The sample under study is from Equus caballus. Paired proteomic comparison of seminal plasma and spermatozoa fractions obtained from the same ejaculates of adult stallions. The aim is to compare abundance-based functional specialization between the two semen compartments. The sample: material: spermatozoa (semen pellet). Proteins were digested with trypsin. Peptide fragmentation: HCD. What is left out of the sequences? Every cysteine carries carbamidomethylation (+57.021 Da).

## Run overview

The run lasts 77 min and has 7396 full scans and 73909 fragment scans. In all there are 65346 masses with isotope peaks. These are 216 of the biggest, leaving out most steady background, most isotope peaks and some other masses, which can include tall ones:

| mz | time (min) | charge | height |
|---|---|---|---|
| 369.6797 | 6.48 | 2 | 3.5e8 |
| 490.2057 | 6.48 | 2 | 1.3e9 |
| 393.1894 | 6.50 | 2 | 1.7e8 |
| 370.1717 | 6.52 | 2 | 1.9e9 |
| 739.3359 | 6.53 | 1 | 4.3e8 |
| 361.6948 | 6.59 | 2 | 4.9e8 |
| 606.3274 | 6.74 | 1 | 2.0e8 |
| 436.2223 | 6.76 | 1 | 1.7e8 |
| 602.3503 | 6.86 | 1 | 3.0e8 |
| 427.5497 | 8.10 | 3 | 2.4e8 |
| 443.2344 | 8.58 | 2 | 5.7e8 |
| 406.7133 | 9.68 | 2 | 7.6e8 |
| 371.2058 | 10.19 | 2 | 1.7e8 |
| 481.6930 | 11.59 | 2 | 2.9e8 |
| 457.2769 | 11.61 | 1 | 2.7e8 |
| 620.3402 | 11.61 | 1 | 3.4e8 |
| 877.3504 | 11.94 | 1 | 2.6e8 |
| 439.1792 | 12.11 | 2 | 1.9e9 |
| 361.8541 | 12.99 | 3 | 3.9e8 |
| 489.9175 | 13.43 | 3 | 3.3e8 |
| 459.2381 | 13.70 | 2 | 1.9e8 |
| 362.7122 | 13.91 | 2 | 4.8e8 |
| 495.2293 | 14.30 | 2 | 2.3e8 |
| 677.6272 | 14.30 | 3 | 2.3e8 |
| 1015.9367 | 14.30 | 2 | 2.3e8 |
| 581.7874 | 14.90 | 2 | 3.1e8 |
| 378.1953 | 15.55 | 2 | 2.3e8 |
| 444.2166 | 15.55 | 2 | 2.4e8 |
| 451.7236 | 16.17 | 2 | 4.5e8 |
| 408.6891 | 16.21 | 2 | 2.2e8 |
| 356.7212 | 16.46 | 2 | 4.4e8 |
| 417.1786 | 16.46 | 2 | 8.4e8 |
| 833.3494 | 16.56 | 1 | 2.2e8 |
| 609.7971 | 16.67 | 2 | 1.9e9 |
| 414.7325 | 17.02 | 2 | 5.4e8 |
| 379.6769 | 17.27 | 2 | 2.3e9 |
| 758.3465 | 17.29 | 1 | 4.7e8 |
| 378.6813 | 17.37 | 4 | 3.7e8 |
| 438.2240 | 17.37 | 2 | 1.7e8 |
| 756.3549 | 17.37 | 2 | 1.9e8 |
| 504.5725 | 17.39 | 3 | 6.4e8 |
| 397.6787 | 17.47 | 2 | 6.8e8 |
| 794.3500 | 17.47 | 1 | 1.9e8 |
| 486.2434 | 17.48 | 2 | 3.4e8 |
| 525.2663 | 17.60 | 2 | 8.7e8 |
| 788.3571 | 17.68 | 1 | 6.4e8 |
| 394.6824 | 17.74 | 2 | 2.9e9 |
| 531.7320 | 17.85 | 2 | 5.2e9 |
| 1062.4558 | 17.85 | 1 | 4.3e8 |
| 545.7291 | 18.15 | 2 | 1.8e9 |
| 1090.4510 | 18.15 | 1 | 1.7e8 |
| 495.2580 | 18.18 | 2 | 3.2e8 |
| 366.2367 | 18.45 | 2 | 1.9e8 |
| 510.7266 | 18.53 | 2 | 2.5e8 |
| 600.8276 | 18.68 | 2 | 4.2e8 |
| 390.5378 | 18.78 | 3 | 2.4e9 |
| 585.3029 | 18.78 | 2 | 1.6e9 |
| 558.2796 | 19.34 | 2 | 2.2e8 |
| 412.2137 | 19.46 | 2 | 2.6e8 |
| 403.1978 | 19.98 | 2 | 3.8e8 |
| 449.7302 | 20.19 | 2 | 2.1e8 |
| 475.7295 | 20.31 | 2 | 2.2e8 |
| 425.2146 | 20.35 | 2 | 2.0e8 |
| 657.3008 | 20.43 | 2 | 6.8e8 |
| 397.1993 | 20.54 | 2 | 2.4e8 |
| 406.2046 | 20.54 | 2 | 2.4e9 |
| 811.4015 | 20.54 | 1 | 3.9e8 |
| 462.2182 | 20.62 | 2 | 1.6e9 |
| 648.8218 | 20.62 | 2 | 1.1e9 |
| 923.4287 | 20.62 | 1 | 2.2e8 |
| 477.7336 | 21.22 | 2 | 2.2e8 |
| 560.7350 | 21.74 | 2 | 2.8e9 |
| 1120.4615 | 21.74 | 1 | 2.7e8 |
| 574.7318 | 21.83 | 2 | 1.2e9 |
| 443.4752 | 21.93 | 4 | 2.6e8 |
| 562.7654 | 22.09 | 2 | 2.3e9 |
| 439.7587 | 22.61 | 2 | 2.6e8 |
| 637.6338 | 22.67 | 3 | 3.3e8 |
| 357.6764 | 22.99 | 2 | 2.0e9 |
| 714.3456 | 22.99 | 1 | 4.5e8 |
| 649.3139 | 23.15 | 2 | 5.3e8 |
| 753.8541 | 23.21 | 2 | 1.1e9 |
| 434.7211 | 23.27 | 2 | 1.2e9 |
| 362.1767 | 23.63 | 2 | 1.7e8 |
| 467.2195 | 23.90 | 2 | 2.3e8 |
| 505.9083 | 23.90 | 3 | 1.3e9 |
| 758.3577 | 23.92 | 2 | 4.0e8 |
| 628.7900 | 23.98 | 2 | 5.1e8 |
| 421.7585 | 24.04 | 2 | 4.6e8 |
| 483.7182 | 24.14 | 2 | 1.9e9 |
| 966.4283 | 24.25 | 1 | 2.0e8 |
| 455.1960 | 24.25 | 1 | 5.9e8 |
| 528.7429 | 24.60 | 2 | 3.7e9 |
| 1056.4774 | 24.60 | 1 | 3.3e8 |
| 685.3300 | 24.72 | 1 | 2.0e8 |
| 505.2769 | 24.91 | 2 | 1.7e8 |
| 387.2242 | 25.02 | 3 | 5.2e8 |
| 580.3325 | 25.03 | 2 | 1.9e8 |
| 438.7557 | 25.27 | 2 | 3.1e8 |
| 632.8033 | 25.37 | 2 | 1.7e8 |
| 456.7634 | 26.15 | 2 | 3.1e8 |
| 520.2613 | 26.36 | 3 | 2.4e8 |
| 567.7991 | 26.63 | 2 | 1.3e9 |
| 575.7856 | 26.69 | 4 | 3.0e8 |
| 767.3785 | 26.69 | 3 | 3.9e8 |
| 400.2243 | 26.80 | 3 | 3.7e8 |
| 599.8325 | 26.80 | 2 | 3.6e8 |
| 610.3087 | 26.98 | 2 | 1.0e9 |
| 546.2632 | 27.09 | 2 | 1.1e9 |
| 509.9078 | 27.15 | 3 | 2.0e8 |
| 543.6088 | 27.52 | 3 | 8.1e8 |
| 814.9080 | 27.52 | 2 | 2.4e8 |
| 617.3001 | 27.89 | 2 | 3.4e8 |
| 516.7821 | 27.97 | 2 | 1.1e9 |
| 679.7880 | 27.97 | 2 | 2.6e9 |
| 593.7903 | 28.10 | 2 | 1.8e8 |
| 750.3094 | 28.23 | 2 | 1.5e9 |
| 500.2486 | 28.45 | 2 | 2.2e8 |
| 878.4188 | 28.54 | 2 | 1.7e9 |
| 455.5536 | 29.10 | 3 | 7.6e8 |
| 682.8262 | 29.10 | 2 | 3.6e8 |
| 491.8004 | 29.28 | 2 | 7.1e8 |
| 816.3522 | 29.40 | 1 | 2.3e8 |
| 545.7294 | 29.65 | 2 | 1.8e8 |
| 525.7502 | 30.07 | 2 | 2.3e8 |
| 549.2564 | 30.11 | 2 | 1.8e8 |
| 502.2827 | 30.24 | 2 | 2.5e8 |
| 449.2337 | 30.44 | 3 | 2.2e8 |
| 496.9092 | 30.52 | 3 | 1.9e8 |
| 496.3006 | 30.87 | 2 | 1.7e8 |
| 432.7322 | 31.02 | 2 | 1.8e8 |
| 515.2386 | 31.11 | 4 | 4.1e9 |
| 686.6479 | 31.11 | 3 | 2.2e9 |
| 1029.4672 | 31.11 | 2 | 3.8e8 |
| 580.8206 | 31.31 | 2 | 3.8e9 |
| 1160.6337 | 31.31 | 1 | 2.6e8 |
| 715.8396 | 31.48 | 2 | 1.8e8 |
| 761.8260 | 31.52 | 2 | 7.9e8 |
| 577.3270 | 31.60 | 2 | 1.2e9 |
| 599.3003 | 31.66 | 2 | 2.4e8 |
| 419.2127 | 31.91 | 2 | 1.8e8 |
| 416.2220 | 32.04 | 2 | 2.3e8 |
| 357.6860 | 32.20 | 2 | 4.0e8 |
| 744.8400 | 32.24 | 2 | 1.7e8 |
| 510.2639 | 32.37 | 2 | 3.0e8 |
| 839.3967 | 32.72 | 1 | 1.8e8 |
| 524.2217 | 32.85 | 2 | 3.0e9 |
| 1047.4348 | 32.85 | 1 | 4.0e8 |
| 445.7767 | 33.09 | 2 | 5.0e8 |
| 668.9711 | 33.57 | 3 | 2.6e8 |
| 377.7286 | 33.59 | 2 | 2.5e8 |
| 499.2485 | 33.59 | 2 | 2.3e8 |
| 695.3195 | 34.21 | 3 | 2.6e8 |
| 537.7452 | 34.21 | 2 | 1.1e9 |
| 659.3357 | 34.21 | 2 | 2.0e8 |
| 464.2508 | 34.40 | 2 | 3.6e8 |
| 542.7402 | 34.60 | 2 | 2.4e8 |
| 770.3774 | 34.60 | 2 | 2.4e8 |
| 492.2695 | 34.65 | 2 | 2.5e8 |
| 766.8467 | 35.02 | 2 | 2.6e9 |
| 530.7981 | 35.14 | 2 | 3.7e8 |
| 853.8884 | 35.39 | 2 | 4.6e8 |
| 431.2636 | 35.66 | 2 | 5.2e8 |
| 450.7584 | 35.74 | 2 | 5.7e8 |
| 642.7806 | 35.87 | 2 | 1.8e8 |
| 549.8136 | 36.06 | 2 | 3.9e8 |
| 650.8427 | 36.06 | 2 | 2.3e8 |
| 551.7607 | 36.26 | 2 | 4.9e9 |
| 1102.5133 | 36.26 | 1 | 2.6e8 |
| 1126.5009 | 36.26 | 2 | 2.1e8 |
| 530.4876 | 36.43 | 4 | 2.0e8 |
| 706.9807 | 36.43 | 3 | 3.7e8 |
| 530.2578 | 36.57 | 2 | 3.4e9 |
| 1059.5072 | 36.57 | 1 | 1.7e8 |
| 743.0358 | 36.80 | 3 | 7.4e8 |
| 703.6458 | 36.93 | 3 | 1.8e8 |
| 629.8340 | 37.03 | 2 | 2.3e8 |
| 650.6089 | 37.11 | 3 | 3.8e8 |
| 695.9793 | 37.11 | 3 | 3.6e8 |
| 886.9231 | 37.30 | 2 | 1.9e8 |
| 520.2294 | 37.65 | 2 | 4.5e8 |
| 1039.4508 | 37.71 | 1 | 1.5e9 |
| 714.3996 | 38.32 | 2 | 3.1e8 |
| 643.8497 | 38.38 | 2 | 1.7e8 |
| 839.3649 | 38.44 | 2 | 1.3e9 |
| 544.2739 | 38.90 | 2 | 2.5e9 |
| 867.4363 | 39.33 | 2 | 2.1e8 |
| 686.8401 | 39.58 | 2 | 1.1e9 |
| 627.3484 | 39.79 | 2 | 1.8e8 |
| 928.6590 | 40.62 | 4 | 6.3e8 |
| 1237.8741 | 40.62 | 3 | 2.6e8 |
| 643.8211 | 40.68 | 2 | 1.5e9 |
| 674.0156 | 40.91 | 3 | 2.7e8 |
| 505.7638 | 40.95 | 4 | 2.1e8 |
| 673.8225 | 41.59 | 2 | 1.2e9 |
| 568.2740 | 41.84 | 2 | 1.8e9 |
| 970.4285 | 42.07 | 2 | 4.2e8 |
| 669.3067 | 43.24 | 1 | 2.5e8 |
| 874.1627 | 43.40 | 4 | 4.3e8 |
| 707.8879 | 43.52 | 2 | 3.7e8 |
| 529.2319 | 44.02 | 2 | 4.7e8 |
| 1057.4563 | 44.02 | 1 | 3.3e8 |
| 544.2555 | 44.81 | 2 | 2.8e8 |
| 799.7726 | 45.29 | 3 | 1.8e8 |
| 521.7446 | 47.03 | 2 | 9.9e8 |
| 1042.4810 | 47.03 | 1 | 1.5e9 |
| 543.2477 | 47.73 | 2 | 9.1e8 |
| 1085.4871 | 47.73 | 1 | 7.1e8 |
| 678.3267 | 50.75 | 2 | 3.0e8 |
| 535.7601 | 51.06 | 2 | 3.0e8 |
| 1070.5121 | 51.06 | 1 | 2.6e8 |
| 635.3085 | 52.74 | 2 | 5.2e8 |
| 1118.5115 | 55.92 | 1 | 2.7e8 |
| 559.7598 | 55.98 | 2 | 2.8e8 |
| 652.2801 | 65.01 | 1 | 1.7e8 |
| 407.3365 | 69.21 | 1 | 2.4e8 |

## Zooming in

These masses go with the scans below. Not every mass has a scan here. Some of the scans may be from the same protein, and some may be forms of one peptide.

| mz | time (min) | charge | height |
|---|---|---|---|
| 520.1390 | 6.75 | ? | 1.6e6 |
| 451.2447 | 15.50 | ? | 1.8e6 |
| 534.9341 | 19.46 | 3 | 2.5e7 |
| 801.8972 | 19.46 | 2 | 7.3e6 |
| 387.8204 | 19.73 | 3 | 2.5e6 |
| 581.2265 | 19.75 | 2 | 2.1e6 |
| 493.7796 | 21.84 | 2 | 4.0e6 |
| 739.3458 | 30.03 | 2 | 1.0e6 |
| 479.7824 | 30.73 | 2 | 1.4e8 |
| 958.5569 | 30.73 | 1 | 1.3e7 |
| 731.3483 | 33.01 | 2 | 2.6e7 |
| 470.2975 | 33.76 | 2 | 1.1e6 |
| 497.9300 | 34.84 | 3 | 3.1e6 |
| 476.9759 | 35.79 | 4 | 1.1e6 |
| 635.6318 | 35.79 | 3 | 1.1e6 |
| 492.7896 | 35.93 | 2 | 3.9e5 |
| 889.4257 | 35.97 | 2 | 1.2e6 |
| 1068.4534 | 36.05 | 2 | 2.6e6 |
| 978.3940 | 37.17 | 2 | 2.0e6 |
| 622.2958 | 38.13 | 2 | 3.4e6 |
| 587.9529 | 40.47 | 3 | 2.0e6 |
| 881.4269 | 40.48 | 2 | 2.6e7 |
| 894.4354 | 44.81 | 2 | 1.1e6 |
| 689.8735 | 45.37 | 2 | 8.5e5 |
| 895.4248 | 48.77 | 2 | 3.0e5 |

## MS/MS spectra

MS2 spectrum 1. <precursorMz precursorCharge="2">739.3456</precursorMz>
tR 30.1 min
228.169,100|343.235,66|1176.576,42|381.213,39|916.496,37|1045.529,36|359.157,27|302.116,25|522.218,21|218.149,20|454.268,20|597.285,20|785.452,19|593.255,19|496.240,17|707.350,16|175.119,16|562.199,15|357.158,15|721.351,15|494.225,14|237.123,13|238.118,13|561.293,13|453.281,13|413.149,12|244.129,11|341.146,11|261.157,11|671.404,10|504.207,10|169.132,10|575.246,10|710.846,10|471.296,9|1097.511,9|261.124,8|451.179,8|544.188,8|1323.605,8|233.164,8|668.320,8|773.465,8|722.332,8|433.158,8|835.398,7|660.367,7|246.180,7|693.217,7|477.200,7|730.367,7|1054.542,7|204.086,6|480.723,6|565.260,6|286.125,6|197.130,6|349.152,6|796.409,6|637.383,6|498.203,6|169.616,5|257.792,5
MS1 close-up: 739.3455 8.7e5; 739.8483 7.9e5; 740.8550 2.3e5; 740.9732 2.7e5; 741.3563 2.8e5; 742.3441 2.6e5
Peak identities: {"y2-H2O": 228.169, "y3": 343.235, "y10": 1176.576, "y8": 916.496, "y9": 1045.529, "b3": 302.116, "y4-NH3": 454.268, "y7": 785.452, "prec-CH4SO^2": 707.350, "b5": 562.199, "b3-CH4SO": 238.118, "y4-H2O": 453.281, "y6": 671.404, "y12^2": 710.846, "y4": 471.296, "b5-H2O": 544.188, "y11": 1323.605, "b4": 433.158, "y2": 246.180, "b5-CH4SO": 498.203}
Putative IDs:
- GPM[Oxidation]MEMNSIQPVK | almost certain, 98%
Source protein: Solute carrier family 2, facilitated glucose transporter member 3 (SLC2A3, A0A9L0RYT5)

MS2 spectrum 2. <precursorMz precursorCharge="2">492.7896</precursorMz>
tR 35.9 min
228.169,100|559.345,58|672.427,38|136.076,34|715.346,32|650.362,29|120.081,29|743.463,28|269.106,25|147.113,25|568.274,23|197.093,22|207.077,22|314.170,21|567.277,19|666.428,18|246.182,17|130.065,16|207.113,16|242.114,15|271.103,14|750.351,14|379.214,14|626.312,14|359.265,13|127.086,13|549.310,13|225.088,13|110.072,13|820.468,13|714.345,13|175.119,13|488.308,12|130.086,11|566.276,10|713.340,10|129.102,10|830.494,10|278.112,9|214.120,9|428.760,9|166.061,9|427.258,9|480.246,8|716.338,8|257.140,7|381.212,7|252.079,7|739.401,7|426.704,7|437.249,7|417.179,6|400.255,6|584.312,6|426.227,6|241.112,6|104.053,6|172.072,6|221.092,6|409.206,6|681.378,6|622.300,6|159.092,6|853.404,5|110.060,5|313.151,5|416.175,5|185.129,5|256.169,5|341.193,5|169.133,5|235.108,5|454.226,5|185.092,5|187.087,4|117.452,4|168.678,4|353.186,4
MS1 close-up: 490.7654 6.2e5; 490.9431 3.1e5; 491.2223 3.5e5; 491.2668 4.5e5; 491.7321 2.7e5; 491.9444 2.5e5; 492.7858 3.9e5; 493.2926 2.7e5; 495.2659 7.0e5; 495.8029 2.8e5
Peak identities: {"y2-H2O": 228.169, "y5": 559.345, "y6": 672.427, "y7": 743.463, "y1": 147.113, "int(LAE)": 314.170, "y2": 246.182, "b2": 242.114, "b6": 626.312, "y3": 359.265, "a1": 127.086, "b2-NH3": 225.088, "b8-H2O": 820.468, "y4": 488.308, "y1-NH3": 130.086, "y1-H2O": 129.102, "y8": 830.494, "a2": 214.120, "b5-NH3": 480.246, "b7": 739.401, "b4-NH3": 409.206, "b3": 313.151}
Putative IDs:
- [Delta:H(2)C(2)]-QSALAELVK | highly likely, 90%
Source protein: Albumin (ALB, P35747)

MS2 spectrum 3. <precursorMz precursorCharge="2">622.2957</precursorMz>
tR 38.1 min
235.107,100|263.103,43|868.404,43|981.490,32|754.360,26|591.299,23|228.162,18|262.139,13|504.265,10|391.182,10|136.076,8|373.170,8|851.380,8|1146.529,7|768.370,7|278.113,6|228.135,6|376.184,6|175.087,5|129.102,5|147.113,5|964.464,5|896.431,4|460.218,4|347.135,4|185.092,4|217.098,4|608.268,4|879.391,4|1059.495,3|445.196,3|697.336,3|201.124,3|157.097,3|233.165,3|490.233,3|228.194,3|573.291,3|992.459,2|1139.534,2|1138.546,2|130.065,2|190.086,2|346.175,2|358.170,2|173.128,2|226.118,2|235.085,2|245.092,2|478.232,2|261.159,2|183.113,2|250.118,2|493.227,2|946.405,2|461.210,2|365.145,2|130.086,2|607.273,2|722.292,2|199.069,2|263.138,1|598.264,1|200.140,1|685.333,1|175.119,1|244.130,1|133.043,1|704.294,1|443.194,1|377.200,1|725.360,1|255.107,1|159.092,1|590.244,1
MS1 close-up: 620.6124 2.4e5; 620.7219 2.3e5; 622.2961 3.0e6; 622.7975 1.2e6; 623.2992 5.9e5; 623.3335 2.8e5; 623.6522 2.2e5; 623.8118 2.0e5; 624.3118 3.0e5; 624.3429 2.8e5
Peak identities: {"a2": 235.107, "b2": 263.103, "y7": 868.404, "y8": 981.490, "y6": 754.360, "y5": 591.299, "y2": 262.139, "y4": 504.265, "y3": 391.182, "imm Y": 136.076, "y3-H2O": 373.170, "y7-NH3": 851.380, "int(NY)": 278.113, "int(LN)": 228.135, "b3": 376.184, "y1-H2O": 129.102, "y1": 147.113, "y8-NH3": 964.464, "int(NYS-H2O)": 347.135, "int(SL)": 201.124, "int(FL-CO)": 233.165, "b4": 490.233, "y5-H2O": 573.291, "int(SL-CO)": 173.128, "b2-H2O": 245.092, "int(LNYS)": 478.232, "int(FL)": 261.159, "int(SL-H2O)": 183.113, "int(NY-CO)": 250.118, "int(YSLE)": 493.227, "int(NYS)": 365.145, "y1-NH3": 130.086, "int(LN-CO)": 200.140, "y2-H2O": 244.130}
Putative IDs:
- DFLNYSLEDK | almost certain, 99%
Source protein: Solute carrier family 2, facilitated glucose transporter member 3 (SLC2A3, A0A9L0RYT5)

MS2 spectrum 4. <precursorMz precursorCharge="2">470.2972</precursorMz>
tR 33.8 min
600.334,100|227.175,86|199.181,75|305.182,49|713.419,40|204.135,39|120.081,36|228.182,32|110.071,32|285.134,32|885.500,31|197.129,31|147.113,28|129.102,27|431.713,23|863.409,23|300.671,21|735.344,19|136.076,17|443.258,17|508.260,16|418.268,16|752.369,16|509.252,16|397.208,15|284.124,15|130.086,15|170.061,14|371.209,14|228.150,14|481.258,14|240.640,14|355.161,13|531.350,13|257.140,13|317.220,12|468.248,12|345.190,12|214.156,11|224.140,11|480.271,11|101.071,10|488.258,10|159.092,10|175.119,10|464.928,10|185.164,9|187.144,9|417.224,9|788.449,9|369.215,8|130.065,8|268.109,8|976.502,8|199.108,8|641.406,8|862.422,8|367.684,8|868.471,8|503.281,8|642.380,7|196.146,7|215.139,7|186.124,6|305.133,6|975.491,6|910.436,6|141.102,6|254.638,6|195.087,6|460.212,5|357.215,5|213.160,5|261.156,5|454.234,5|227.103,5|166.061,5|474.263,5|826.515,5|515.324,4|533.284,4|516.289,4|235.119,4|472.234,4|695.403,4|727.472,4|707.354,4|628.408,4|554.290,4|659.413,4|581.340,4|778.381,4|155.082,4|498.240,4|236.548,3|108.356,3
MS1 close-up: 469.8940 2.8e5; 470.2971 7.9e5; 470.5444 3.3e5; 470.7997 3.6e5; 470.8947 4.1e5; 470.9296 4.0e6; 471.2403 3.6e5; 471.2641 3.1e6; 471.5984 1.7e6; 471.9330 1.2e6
Peak identities: {"y6": 600.334, "b2": 227.175, "a2": 199.181, "y7": 713.419, "y2": 204.135, "y1": 147.113, "y1-H2O": 129.102, "y6^2": 300.671, "int(LPGE)": 397.208, "int(PGE)": 284.124, "y1-NH3": 130.086, "y3": 317.220, "y5": 503.281, "y2-H2O": 186.124, "y7^2": 357.215, "y7-H2O": 695.403}
Putative IDs:
- LLLPGEIGK | almost certain, 99%
Source protein: a variant or close relative of Histone H2B (H2AC8, A0A9L0R2L2)
Probably co-isolated: QLFHPEQLITGK, 3+, precursor 470.93. Ions: y3 305.182, y4 418.268, y5 531.350, y6 659.413, b6 752.369, y7 788.449, y8 885.500

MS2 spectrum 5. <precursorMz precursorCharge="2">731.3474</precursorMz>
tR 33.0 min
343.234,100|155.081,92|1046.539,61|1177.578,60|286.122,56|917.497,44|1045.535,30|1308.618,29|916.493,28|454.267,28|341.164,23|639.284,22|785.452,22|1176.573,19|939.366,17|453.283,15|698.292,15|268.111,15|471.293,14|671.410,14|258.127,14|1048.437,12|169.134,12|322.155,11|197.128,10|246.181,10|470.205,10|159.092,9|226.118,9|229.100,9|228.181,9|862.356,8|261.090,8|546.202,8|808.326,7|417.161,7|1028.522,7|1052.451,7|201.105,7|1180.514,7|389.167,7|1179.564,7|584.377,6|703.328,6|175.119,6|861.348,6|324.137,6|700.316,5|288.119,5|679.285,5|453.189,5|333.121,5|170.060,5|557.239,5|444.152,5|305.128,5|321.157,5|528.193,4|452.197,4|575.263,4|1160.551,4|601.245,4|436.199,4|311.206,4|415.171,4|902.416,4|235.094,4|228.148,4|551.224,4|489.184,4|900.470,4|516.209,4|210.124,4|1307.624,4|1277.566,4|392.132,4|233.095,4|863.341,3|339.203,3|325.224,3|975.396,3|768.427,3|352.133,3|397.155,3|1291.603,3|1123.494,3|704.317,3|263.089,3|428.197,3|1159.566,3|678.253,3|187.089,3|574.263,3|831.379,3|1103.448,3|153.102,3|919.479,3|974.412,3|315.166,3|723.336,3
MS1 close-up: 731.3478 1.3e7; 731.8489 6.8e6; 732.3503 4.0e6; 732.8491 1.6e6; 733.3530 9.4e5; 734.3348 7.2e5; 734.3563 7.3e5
Compared with scan 1, this peptide measures about 16.00 Da lighter. The peaks in common include scan 1's y2, y3, y4, y6, y7, y8, y9 and y10. Moved by the same mass: that scan's b3 to 286.122, b4 to 417.161, b5 to 546.202, y11 to 1307.624.
Peak identities: {"y3": 343.234, "b2": 155.081, "b3": 286.122, "y9": 1045.535, "y8": 916.493, "y4-NH3": 454.267, "y7": 785.452, "y10": 1176.573, "y4-H2O": 453.283, "b3-H2O": 268.111, "y4": 471.293, "y6": 671.410, "a3": 258.127, "int(PV-CO)": 169.134, "int(PV)": 197.128, "y2": 246.181, "int(QP)": 226.118, "int(PM)": 229.100, "int(ME)": 261.090, "b5": 546.202, "b4": 417.161, "int(PM-CO)": 201.105, "a4": 389.167, "y5": 584.377, "int(MNS)": 333.121, "b5-H2O": 528.193, "int(MM-CO)": 235.094, "int(PMME)": 489.184, "y11": 1307.624, "int(MME)": 392.132, "int(ME-CO)": 233.095, "int(IQP)": 339.203, "y3-H2O": 325.224, "y7-NH3": 768.427, "int(MM)": 263.089, "int(NSI)": 315.166}
Putative IDs:
- GPMMEMNSIQPVK | almost certain, 99%
Source protein: Solute carrier family 2, facilitated glucose transporter member 3 (SLC2A3, A0A9L0RYT5)
Probably co-isolated: VSPGAIMECATGDR, 2+, precursor 732.33. Ions: y1 175.119, y6 679.285, y7 808.326, y8 939.366, y9 1052.451, y10 1123.494, y11 1180.514, y12 1277.566

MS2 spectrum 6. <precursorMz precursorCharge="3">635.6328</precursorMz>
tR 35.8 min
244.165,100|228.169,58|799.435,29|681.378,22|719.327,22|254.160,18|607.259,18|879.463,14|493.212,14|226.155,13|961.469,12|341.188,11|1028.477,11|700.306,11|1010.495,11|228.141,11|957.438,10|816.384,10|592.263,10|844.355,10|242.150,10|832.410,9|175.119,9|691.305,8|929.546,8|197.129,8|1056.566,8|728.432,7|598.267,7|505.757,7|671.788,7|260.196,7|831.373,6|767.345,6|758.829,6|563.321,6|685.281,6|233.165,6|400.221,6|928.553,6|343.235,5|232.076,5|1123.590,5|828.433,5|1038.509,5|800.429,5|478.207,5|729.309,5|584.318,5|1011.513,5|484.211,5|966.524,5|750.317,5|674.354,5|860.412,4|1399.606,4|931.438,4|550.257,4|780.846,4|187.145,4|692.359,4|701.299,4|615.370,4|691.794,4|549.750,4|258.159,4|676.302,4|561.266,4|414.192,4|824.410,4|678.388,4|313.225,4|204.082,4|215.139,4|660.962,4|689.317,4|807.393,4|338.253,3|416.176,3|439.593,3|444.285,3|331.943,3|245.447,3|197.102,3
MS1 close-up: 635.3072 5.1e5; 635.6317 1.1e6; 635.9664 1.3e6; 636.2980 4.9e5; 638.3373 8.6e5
Peak identities: {"y2": 244.165, "b6": 719.327, "b2": 254.160, "b10^2": 607.259, "b8^2": 493.212, "y2-H2O": 226.155, "b12^2": 700.306, "b7": 832.410, "b12-H2O^2": 691.305, "b10-H2O^2": 598.267, "b11^2": 671.788, "b14^2": 831.373, "y5": 563.321, "y3": 343.235, "b8-H2O^2": 484.211, "y6-H2O": 674.354, "b12": 1399.606, "y6": 692.359, "b12-NH3^2": 691.794, "b9^2": 549.750, "b4": 561.266, "b3": 414.192, "y7": 807.393}
Putative IDs:
- RPCFSALELDEGYVPK with an aluminium ion in place of three protons (+23.958 Da) (unlocalised) | highly likely, 90%
Source protein: Albumin (ALB, P35747)

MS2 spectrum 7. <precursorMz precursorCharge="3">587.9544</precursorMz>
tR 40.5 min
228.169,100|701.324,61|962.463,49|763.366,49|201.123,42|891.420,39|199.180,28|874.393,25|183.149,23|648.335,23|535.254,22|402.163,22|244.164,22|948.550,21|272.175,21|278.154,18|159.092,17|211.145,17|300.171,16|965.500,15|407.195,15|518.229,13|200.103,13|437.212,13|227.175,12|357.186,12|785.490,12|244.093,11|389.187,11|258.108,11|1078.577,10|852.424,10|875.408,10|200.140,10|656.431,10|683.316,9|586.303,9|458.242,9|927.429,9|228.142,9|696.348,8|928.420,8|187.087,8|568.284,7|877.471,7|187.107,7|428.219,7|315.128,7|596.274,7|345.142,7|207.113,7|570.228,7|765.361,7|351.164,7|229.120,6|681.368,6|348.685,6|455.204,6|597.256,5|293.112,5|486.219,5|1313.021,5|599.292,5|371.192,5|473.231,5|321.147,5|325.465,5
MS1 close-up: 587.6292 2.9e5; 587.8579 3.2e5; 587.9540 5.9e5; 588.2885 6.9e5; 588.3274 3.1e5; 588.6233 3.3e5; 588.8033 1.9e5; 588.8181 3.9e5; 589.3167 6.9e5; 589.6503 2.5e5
Peak identities: {"b6": 701.324, "y8": 962.463, "y6": 763.366, "int(DI-CO)": 201.123, "y7": 891.420, "y7-NH3": 874.393, "y5": 648.335, "y4": 535.254, "int(GTQD)": 402.163, "a2": 272.175, "y2": 278.154, "imm W": 159.092, "b2": 300.171, "y3": 407.195, "y4-NH3": 518.229, "int(AQ)": 200.103, "y7-H2O^2": 437.212, "b3": 357.186, "int(QD)": 244.093, "y3-H2O": 389.187, "int(QE)": 258.108, "b6-H2O": 683.316, "b5": 586.303, "b4": 458.242, "b5-H2O": 568.284, "int(AQD)": 315.128, "int(TQD)": 345.142, "int(DI)": 229.120, "int(DIQE)": 486.219, "int(IQE)": 371.192}
Putative IDs:
- LWGTQDVAQDIQEMK | almost certain, 99%
Source protein: Solute carrier family 2, facilitated glucose transporter member 3 (SLC2A3, A0A9L0RYT5)

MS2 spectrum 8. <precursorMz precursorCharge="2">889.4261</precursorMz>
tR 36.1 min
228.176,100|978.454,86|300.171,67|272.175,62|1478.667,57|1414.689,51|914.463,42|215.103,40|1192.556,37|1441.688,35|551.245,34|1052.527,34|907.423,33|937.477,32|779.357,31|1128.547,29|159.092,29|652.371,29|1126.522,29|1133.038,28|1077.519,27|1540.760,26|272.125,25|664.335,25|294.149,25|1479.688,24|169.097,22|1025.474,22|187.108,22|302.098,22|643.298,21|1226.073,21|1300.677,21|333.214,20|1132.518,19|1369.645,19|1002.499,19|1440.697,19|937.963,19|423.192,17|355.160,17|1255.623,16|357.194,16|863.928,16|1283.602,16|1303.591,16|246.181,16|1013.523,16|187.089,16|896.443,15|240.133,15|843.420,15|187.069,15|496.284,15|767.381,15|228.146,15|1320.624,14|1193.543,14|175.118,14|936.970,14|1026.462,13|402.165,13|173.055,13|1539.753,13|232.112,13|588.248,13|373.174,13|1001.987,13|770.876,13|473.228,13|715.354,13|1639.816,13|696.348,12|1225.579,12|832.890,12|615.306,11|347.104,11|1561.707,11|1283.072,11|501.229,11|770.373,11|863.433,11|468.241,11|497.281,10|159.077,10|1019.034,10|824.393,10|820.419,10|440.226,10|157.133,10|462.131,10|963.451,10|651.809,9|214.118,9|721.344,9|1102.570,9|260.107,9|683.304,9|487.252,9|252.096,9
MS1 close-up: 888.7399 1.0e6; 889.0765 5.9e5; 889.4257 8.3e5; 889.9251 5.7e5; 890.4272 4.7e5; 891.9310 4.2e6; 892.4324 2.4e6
Against scan 7, the neutral mass is about 16.00 Da heavier. Recurring here: scan 7's b2 and b3. Shifted by that mass: scan 7's y2 to 294.149, y3 to 423.192, y4 to 551.245, y5 to 664.335, y6 to 779.357.
Peak identities: {"y8": 978.454, "b2": 300.171, "a2": 272.175, "y13": 1478.667, "y13-CH4SO": 1414.689, "y8-CH4SO": 914.463, "y10": 1192.556, "y4": 551.245, "y7": 907.423, "y6": 779.357, "imm W": 159.092, "y9": 1077.519, "y5": 664.335, "y2": 294.149, "y3": 423.192, "b3": 357.194, "y11-NH3": 1303.591, "y9-CH4SO": 1013.523, "y7-CH4SO": 843.420, "y11": 1320.624, "int(GTQD)": 402.165, "y14^2": 832.890, "b4-H2O": 440.226, "y11-H2O^2": 651.809, "b6-H2O": 683.304, "y4-CH4SO": 487.252}
Putative IDs:
- LWGTQDVAQDIQEM[Oxidation]K | almost certain, 99%
Source protein: Solute carrier family 2, facilitated glucose transporter member 3 (SLC2A3, A0A9L0RYT5)

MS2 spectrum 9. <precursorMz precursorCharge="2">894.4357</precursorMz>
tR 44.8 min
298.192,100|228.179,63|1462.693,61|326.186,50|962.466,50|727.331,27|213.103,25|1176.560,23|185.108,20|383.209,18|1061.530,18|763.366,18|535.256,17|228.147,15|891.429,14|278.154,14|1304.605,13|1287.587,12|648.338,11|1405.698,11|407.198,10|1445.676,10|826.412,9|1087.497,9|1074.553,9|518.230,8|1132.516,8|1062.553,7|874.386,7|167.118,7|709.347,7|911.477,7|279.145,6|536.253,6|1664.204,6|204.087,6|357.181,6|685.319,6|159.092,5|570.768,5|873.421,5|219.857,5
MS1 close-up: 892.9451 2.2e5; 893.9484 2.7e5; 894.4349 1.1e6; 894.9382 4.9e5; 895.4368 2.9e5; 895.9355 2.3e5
Compared with scan 7, this peptide measures about 26.02 Da heavier. The peaks in common include that scan's y2, y3, y4, y5, y6, y7 and y8. Shifted by that mass: scan 7's b2 to 326.186, b3 to 383.209.
Peak identities: {"a2": 298.192, "y13": 1462.693, "b2": 326.186, "y8": 962.466, "y10": 1176.560, "b3": 383.209, "y9": 1061.530, "y6": 763.366, "y4": 535.256, "y7": 891.429, "y2": 278.154, "y11": 1304.605, "y11-NH3": 1287.587, "y5": 648.338, "y3": 407.198, "y13-NH3": 1445.676, "b7": 826.412, "y4-NH3": 518.230, "int(QDI)": 357.181, "imm W": 159.092, "y7-H2O": 873.421}
Putative IDs:
- [Delta:H(2)C(2)]-LWGTQDVAQDIQEMK | more likely than not, 80%
Source protein: Solute carrier family 2, facilitated glucose transporter member 3 (SLC2A3, A0A9L0RYT5), if the peptide is right

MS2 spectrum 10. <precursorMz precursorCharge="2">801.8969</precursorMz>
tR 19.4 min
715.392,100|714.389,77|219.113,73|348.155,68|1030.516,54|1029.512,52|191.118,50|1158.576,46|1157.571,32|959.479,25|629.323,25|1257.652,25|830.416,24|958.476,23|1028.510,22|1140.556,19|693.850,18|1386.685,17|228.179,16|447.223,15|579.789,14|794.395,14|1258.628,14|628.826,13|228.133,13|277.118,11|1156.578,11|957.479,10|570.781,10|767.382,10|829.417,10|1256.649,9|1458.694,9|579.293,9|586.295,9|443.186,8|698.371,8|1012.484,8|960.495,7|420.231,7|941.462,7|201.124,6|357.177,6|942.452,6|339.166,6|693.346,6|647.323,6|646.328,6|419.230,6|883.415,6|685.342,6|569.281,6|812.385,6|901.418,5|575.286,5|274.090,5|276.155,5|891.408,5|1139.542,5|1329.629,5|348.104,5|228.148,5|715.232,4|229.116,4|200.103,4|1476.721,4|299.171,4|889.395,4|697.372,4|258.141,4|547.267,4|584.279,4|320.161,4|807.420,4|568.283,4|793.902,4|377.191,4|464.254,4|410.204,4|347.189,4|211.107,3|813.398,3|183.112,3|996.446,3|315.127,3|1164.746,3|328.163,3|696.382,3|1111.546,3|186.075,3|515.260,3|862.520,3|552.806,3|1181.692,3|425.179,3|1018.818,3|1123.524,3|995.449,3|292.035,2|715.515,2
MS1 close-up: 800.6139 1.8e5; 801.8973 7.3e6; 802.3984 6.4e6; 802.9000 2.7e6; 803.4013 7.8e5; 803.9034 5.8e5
Peak identities: {"y6": 714.389, "b2": 219.113, "b3": 348.155, "a2": 191.118, "y9": 1028.510, "b4": 447.223, "y10": 1156.578, "y8": 957.479, "y7": 829.417, "int(QAQD)": 443.186, "int(EVQ)": 357.177, "int(EVQ-H2O)": 339.166, "a4": 419.230, "y7-NH3": 812.385, "b5": 575.286, "y2": 276.155, "y10-NH3": 1139.542, "int(VQA)": 299.171, "b8": 889.395, "y2-H2O": 258.141, "a3": 320.161, "int(PNRAE)": 568.283, "y3": 347.189, "int(QAQ)": 328.163, "y6-H2O": 696.382}
Putative IDs:
- AFEVQAQDPNRAEK | almost certain, 99%
Source protein: Solute carrier family 2, facilitated glucose transporter member 3 (SLC2A3, A0A9L0RYT5)

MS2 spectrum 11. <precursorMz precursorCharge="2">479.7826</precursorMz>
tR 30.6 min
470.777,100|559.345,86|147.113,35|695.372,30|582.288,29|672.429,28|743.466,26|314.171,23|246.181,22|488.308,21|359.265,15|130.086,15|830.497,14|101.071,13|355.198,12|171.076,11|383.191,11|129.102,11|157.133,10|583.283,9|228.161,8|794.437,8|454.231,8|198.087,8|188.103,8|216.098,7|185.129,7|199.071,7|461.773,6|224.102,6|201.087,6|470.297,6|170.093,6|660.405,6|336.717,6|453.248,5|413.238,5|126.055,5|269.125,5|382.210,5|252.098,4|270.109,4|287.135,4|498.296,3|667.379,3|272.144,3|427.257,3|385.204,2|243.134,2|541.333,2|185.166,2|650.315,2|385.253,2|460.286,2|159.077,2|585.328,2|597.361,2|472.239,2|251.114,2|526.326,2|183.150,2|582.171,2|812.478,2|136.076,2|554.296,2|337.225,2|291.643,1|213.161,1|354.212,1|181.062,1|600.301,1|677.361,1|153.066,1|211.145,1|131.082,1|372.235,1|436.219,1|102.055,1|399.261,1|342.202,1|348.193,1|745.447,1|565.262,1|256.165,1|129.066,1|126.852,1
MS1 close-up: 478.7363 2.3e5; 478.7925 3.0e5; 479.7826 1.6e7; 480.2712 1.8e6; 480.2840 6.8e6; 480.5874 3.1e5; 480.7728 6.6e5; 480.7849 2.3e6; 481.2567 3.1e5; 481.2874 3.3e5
Relative to scan 2, this peptide measures about 26.01 Da lighter. Recurring here: that scan's y1, y2, y3, y4, y5, y6, y7 and y8. Shifted by that mass: that scan's b2 to 216.098, b3 to 287.135, b6 to 600.301.
Peak identities: {"prec-H2O^2": 470.777, "y5": 559.345, "y1": 147.113, "b7-H2O": 695.372, "b6-H2O": 582.288, "y6": 672.429, "y7": 743.466, "int(LAE)": 314.171, "y2": 246.181, "y4": 488.308, "y3": 359.265, "y1-NH3": 130.086, "y8": 830.497, "a1": 101.071, "b4-NH3": 383.191, "y1-H2O": 129.102, "int(AL-CO)": 157.133, "b8-H2O": 794.437, "b5-NH3": 454.231, "b2-H2O": 198.087, "a2": 188.103, "b2": 216.098, "int(AL)": 185.129, "b2-NH3": 199.071, "int(AE)": 201.087, "y4-H2O": 470.297, "y6^2": 336.717, "b5-H2O": 453.248, "int(AELV)": 413.238, "b3-H2O": 269.125, "b4-H2O": 382.210, "b3-NH3": 270.109, "b3": 287.135, "int(LAEL)": 427.257, "int(EL)": 243.134, "y5-H2O": 541.333, "int(LV-CO)": 185.166, "int(SA)": 159.077, "int(LV)": 213.161, "b6": 600.301, "int(SA-CO)": 131.082, "y7^2": 372.235, "imm E": 102.055, "int(ELV)": 342.202, "int(ALA)": 256.165}
Putative IDs:
- QSALAELVK | almost certain, 99%
Source protein: Albumin (ALB, P35747)

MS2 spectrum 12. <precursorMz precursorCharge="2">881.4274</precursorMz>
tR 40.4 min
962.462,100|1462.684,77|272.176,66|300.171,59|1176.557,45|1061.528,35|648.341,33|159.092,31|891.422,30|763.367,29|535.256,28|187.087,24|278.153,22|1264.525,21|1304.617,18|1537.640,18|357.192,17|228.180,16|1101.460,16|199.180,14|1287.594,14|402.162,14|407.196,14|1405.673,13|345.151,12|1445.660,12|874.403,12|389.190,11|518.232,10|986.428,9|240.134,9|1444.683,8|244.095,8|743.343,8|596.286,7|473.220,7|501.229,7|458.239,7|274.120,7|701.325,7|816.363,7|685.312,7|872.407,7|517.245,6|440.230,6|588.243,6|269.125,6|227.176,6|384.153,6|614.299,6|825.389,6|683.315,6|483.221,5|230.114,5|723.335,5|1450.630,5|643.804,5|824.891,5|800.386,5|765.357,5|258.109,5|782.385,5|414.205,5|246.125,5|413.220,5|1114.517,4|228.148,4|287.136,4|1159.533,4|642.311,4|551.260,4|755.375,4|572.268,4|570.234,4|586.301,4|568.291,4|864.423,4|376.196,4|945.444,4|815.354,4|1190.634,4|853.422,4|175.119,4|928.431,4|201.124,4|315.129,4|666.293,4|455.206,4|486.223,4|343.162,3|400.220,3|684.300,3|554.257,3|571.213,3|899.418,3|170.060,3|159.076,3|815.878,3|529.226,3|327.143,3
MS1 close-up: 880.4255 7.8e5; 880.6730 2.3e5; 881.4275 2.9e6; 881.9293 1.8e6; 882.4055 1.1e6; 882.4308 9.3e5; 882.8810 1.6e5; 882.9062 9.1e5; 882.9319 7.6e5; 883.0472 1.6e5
Same neutral mass as scan 7, in a different charge state and at about the same time. Shared peaks include that scan's b6, y2, y3, y4, y5, y6, y7 and y8.
Peak identities: {"y8": 962.462, "y13": 1462.684, "a2": 272.176, "b2": 300.171, "y10": 1176.557, "y9": 1061.528, "y5": 648.341, "imm W": 159.092, "y7": 891.422, "y6": 763.367, "y4": 535.256, "y2": 278.153, "y11": 1304.617, "b3": 357.192, "y11-NH3": 1287.594, "int(GTQD)": 402.162, "y3": 407.196, "y12": 1405.673, "y13-NH3": 1445.660, "y7-NH3": 874.403, "y3-H2O": 389.190, "y4-NH3": 518.232, "y13-H2O": 1444.683, "int(QD)": 244.095, "y8-NH3^2": 473.220, "b4": 458.239, "b6": 701.325, "y14-NH3^2": 816.363, "y4-H2O": 517.245, "b4-H2O": 440.230, "int(GTQ-H2O)": 269.125, "y14^2 13C": 825.389, "b6-H2O": 683.315, "int(TQ)": 230.114, "y13-NH3^2": 723.335, "y11-H2O^2": 643.804, "y14^2": 824.891, "b7": 800.386, "int(QE)": 258.109, "b7-H2O": 782.385, "b10": 1114.517, "int(GTQ)": 287.136, "y10-NH3": 1159.533, "b5": 586.301, "b5-H2O": 568.291, "y8-NH3": 945.444, "b8-H2O": 853.422, "int(AQD)": 315.129, "int(DIQE)": 486.223, "int(QDV)": 343.162, "b6-NH3": 684.300, "int(GT)": 159.076, "y14-H2O^2": 815.878}
Putative IDs:
- LWGTQDVAQDIQEMK | almost certain, 99%
Source protein: Solute carrier family 2, facilitated glucose transporter member 3 (SLC2A3, A0A9L0RYT5)
Probably co-isolated: LISWYDNEFGYSNR, 2+, precursor 882.41. Ions: y1 175.119, b2 227.176, y3 376.196, y6 743.343, y8 986.428, y9 1101.460, y10 1264.525, y12 1537.640

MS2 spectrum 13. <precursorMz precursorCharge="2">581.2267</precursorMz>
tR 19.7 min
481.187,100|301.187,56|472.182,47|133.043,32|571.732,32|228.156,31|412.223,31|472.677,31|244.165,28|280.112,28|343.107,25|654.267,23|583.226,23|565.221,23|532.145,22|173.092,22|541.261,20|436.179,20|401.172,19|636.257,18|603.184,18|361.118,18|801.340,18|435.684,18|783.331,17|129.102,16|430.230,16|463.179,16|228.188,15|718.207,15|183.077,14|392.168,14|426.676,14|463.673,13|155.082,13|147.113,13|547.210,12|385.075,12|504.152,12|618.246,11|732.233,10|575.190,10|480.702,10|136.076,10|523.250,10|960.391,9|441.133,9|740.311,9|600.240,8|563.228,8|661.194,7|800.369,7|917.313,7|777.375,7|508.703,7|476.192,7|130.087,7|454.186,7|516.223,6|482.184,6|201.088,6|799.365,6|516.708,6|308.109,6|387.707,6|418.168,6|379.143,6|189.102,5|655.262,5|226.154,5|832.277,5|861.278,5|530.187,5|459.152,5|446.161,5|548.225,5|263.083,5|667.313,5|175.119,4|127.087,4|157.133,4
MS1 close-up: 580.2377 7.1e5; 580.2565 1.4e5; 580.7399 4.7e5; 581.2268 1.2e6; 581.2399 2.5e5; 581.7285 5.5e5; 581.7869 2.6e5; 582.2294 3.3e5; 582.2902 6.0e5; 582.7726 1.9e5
Peak identities: {"y8^2": 481.187, "y3": 301.187, "y8-H2O^2": 472.182, "imm C(cam)": 133.043, "y4-H2O": 412.223, "y8-NH3^2": 472.677, "y2": 244.165, "int(CF-CO)": 280.112, "b3-H2O": 343.107, "y6": 654.267, "y5": 583.226, "y5-H2O": 565.221, "int(CFAE[Cation:Al])": 532.145, "a2": 173.092, "y7^2": 401.172, "y6-H2O": 636.257, "b3": 361.118, "y7": 801.340, "y7-H2O": 783.331, "y1-H2O": 129.102, "y4": 430.230, "b2-H2O": 183.077, "y7-H2O^2": 392.168, "int(GP)": 155.082, "y1": 147.113, "b6": 732.233, "y1-NH3": 130.087, "b2": 201.088, "y9^2": 516.708, "int(CF)": 308.109, "int(ACF)": 379.143, "y2-H2O": 226.154, "b7": 861.278, "int(GP-CO)": 127.087}
Putative IDs:
- EACFAEEGPK and an aluminium ion in place of three protons (+23.958 Da), position not fixed by the fragments | highly likely, 90%
Source protein: Albumin (ALB, P35747)

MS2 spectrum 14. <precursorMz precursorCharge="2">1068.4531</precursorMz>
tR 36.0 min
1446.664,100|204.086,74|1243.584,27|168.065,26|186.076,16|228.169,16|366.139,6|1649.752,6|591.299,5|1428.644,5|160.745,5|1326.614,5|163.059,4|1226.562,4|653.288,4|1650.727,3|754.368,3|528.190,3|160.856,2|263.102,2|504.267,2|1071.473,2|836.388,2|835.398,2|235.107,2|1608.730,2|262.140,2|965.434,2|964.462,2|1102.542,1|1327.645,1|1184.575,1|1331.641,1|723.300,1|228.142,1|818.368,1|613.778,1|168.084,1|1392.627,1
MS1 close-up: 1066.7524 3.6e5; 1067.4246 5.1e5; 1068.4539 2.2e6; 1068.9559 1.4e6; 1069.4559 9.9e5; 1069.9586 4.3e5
Peak identities: {"Y1": 1446.664, "HexNAc": 204.086, "Y0": 1243.584, "HexNAc-2H2O": 168.065, "HexNAc-H2O": 186.076, "HexHexNAc": 366.139, "Y2": 1649.752, "y5": 591.299, "b5": 653.288, "y6": 754.368, "Hex2HexNAc": 528.190, "b2": 263.102, "y4": 504.267, "b7-NH3": 836.388, "b7-H2O": 835.398, "a2": 235.107, "y2": 262.140, "b8-NH3": 965.434, "y8-NH3": 964.462, "b6-NH3": 723.300}
Putative IDs:
- DFLN[Glycan:HexNAc2Hex3]YSLEDK | highly likely, 90%
Source protein: Solute carrier family 2, facilitated glucose transporter member 3 (SLC2A3, A0A9L0RYT5)

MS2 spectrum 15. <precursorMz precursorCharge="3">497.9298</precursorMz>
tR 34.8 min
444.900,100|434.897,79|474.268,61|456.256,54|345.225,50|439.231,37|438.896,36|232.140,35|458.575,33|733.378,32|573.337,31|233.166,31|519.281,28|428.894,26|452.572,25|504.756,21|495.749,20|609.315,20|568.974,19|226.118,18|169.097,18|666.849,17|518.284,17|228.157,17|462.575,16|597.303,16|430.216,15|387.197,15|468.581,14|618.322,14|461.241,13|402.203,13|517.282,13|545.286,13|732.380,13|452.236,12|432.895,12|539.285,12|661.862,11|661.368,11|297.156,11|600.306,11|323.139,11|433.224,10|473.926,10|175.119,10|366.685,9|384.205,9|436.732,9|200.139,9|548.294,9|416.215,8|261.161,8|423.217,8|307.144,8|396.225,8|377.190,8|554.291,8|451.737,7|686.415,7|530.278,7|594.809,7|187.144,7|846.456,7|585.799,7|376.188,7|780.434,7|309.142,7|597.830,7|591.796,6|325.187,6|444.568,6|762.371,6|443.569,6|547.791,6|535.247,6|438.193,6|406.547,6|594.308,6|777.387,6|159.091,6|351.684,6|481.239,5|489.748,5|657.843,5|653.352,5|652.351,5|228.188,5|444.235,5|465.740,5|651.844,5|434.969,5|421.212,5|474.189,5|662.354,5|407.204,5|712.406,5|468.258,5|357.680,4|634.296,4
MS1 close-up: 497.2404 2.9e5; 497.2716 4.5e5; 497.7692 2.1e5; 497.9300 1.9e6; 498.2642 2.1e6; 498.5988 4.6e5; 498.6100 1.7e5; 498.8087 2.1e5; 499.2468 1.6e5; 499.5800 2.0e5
Peak identities: nothing assigned
Putative IDs: no reliable match

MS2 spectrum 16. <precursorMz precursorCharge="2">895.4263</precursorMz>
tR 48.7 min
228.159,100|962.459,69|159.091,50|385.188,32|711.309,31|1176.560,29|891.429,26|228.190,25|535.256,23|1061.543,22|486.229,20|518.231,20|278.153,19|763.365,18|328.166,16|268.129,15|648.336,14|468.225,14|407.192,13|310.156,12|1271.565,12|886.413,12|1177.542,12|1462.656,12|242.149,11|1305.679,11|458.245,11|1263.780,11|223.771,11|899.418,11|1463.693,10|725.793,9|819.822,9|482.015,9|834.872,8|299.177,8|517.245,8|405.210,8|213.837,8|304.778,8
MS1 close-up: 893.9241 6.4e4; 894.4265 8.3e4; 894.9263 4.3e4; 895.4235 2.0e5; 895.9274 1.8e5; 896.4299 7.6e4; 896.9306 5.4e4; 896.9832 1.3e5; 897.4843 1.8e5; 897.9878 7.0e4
Relative to scan 7, the neutral mass is about 28.00 Da heavier. Shared peaks include that scan's y2, y3, y4, y5, y6, y7 and y8. Moved by the same mass: scan 7's b2 to 328.166, b3 to 385.188, b4 to 486.229.
Peak identities: {"y8": 962.459, "imm W": 159.091, "b3": 385.188, "b6-H2O": 711.309, "y10": 1176.560, "y7": 891.429, "y4": 535.256, "y9": 1061.543, "b4": 486.229, "y4-NH3": 518.231, "y2": 278.153, "y6": 763.365, "b2": 328.166, "y5": 648.336, "b4-H2O": 468.225, "y3": 407.192, "b2-H2O": 310.156, "prec-H2O^2": 886.413, "y13": 1462.656, "int(IQ)": 242.149, "b8": 899.418, "y4-H2O": 517.245}
Putative IDs:
- [Formyl]-LWGTQDVAQDIQEMK | highly likely, 90%
Source protein: Solute carrier family 2, facilitated glucose transporter member 3 (SLC2A3, A0A9L0RYT5)

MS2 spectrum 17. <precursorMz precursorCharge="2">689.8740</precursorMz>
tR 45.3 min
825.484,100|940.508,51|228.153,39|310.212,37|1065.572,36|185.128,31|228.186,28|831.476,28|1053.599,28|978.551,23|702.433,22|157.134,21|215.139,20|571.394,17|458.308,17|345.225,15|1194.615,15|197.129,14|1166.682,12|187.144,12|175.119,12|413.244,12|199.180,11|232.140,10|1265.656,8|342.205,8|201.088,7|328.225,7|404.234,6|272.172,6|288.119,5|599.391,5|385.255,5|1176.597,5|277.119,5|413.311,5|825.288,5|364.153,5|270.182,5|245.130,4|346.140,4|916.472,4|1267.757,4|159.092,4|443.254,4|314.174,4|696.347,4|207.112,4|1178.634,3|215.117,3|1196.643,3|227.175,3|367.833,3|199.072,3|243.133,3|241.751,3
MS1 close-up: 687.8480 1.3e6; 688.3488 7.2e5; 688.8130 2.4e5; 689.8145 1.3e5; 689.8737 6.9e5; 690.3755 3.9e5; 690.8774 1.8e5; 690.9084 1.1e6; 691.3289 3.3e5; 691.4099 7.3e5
Peak identities: {"y9": 1065.572, "b2": 185.128, "y7": 831.476, "y8": 978.551, "y6": 702.433, "a2": 157.134, "y5": 571.394, "y4": 458.308, "y3": 345.225, "y10": 1194.615, "y1": 175.119, "y2": 232.140, "y11": 1265.656, "int(AES)": 288.119, "y10-H2O": 1176.597, "int(ESF)": 364.153, "int(ESF-H2O)": 346.140, "b3": 314.174, "y2-NH3": 215.117}
Putative IDs:
- LAESFEMLILGR | almost certain, 99%
Source protein: Solute carrier family 2, facilitated glucose transporter member 3 (SLC2A3, A0A9L0RYT5)

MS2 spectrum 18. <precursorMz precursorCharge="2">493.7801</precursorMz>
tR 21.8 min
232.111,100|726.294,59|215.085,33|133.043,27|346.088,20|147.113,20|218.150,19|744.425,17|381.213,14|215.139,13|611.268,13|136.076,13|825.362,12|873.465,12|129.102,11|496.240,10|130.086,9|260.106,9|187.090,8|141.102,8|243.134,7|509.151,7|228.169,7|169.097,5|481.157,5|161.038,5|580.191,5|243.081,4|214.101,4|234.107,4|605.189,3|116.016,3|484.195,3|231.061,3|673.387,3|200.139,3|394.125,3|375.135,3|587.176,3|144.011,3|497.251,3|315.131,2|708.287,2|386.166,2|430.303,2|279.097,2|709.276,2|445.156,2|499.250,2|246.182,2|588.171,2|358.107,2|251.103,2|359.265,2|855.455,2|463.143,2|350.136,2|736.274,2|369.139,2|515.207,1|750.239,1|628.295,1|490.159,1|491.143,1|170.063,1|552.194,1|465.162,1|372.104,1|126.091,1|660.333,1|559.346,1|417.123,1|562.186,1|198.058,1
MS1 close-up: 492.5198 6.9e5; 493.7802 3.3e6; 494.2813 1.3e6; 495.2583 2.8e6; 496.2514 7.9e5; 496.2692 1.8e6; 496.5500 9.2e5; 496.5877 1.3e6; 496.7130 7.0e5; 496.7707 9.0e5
Peak identities: {"y1": 147.113, "b6-NH3": 611.268, "y1-H2O": 129.102, "y1-NH3": 130.086, "y2-H2O": 228.169, "b3": 315.131, "b5": 499.250, "y2": 246.182, "y3": 359.265, "b6": 628.295, "y5": 559.346}
Putative IDs:
- [Formyl]-QSALAELVK | about even, 40%
Source protein: Albumin (ALB, P35747), if the peptide is right

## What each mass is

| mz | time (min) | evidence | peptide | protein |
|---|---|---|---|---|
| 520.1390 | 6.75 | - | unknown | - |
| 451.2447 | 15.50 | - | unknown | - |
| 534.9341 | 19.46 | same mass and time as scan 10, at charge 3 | AFEVQAQDPNRAEK | SLC2A3 |
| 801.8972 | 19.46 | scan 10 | AFEVQAQDPNRAEK | SLC2A3 |
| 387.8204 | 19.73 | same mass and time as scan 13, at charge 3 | EACFAEEGPK + an aluminium ion in place of three protons (+23.958 Da) (site open) | ALB |
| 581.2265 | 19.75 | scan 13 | EACFAEEGPK + an aluminium ion in place of three protons (+23.958 Da) (site open) | ALB |
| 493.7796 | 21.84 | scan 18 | [Formyl]-QSALAELVK (only a guess) | ALB, if the peptide is right |
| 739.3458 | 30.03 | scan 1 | GPM[Oxidation]MEMNSIQPVK | SLC2A3 |
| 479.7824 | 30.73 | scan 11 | QSALAELVK | ALB |
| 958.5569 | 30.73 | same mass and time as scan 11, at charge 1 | QSALAELVK | ALB |
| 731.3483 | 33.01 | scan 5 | GPMMEMNSIQPVK | SLC2A3 |
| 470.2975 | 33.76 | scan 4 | LLLPGEIGK | a variant or close relative of H2AC8 |
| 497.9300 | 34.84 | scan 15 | unknown | - |
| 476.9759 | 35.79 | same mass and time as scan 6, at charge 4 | RPCFSALELDEGYVPK, carrying an aluminium ion in place of three protons (+23.958 Da) at an undetermined site | ALB |
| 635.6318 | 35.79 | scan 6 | RPCFSALELDEGYVPK with an aluminium ion in place of three protons (+23.958 Da) (unlocalised) | ALB |
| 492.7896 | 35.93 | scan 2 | [Delta:H(2)C(2)]-QSALAELVK | ALB |
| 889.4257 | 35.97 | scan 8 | LWGTQDVAQDIQEM[Oxidation]K | SLC2A3 |
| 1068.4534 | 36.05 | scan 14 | DFLN[Glycan:HexNAc2Hex3]YSLEDK | SLC2A3 |
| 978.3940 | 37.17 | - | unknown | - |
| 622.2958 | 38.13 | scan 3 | DFLNYSLEDK | SLC2A3 |
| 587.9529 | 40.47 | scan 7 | LWGTQDVAQDIQEMK | SLC2A3 |
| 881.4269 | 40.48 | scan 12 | LWGTQDVAQDIQEMK | SLC2A3 |
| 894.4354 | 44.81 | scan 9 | [Delta:H(2)C(2)]-LWGTQDVAQDIQEMK (uncertain) | SLC2A3, if the peptide is right |
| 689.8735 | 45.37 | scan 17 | LAESFEMLILGR | SLC2A3 |
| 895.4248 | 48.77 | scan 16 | [Formyl]-LWGTQDVAQDIQEMK | SLC2A3 |

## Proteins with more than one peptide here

- Scans 1, 3, 5, 7, 8, 10, 12, 14, 16 and 17: 5 peptides of Solute carrier family 2, facilitated glucose transporter member 3 (SLC2A3, A0A9L0RYT5). These scans cover residues 56-65, 129-140, 245-259 and 480-506 of its 512 residues. Scan 9 may belong here too.
- Scans 2, 6, 11 and 13: 3 peptides of Albumin (ALB, P35747). These scans cover residues 508-523, 549-557 and 588-597 of its 607 residues. Scan 18 may belong here too.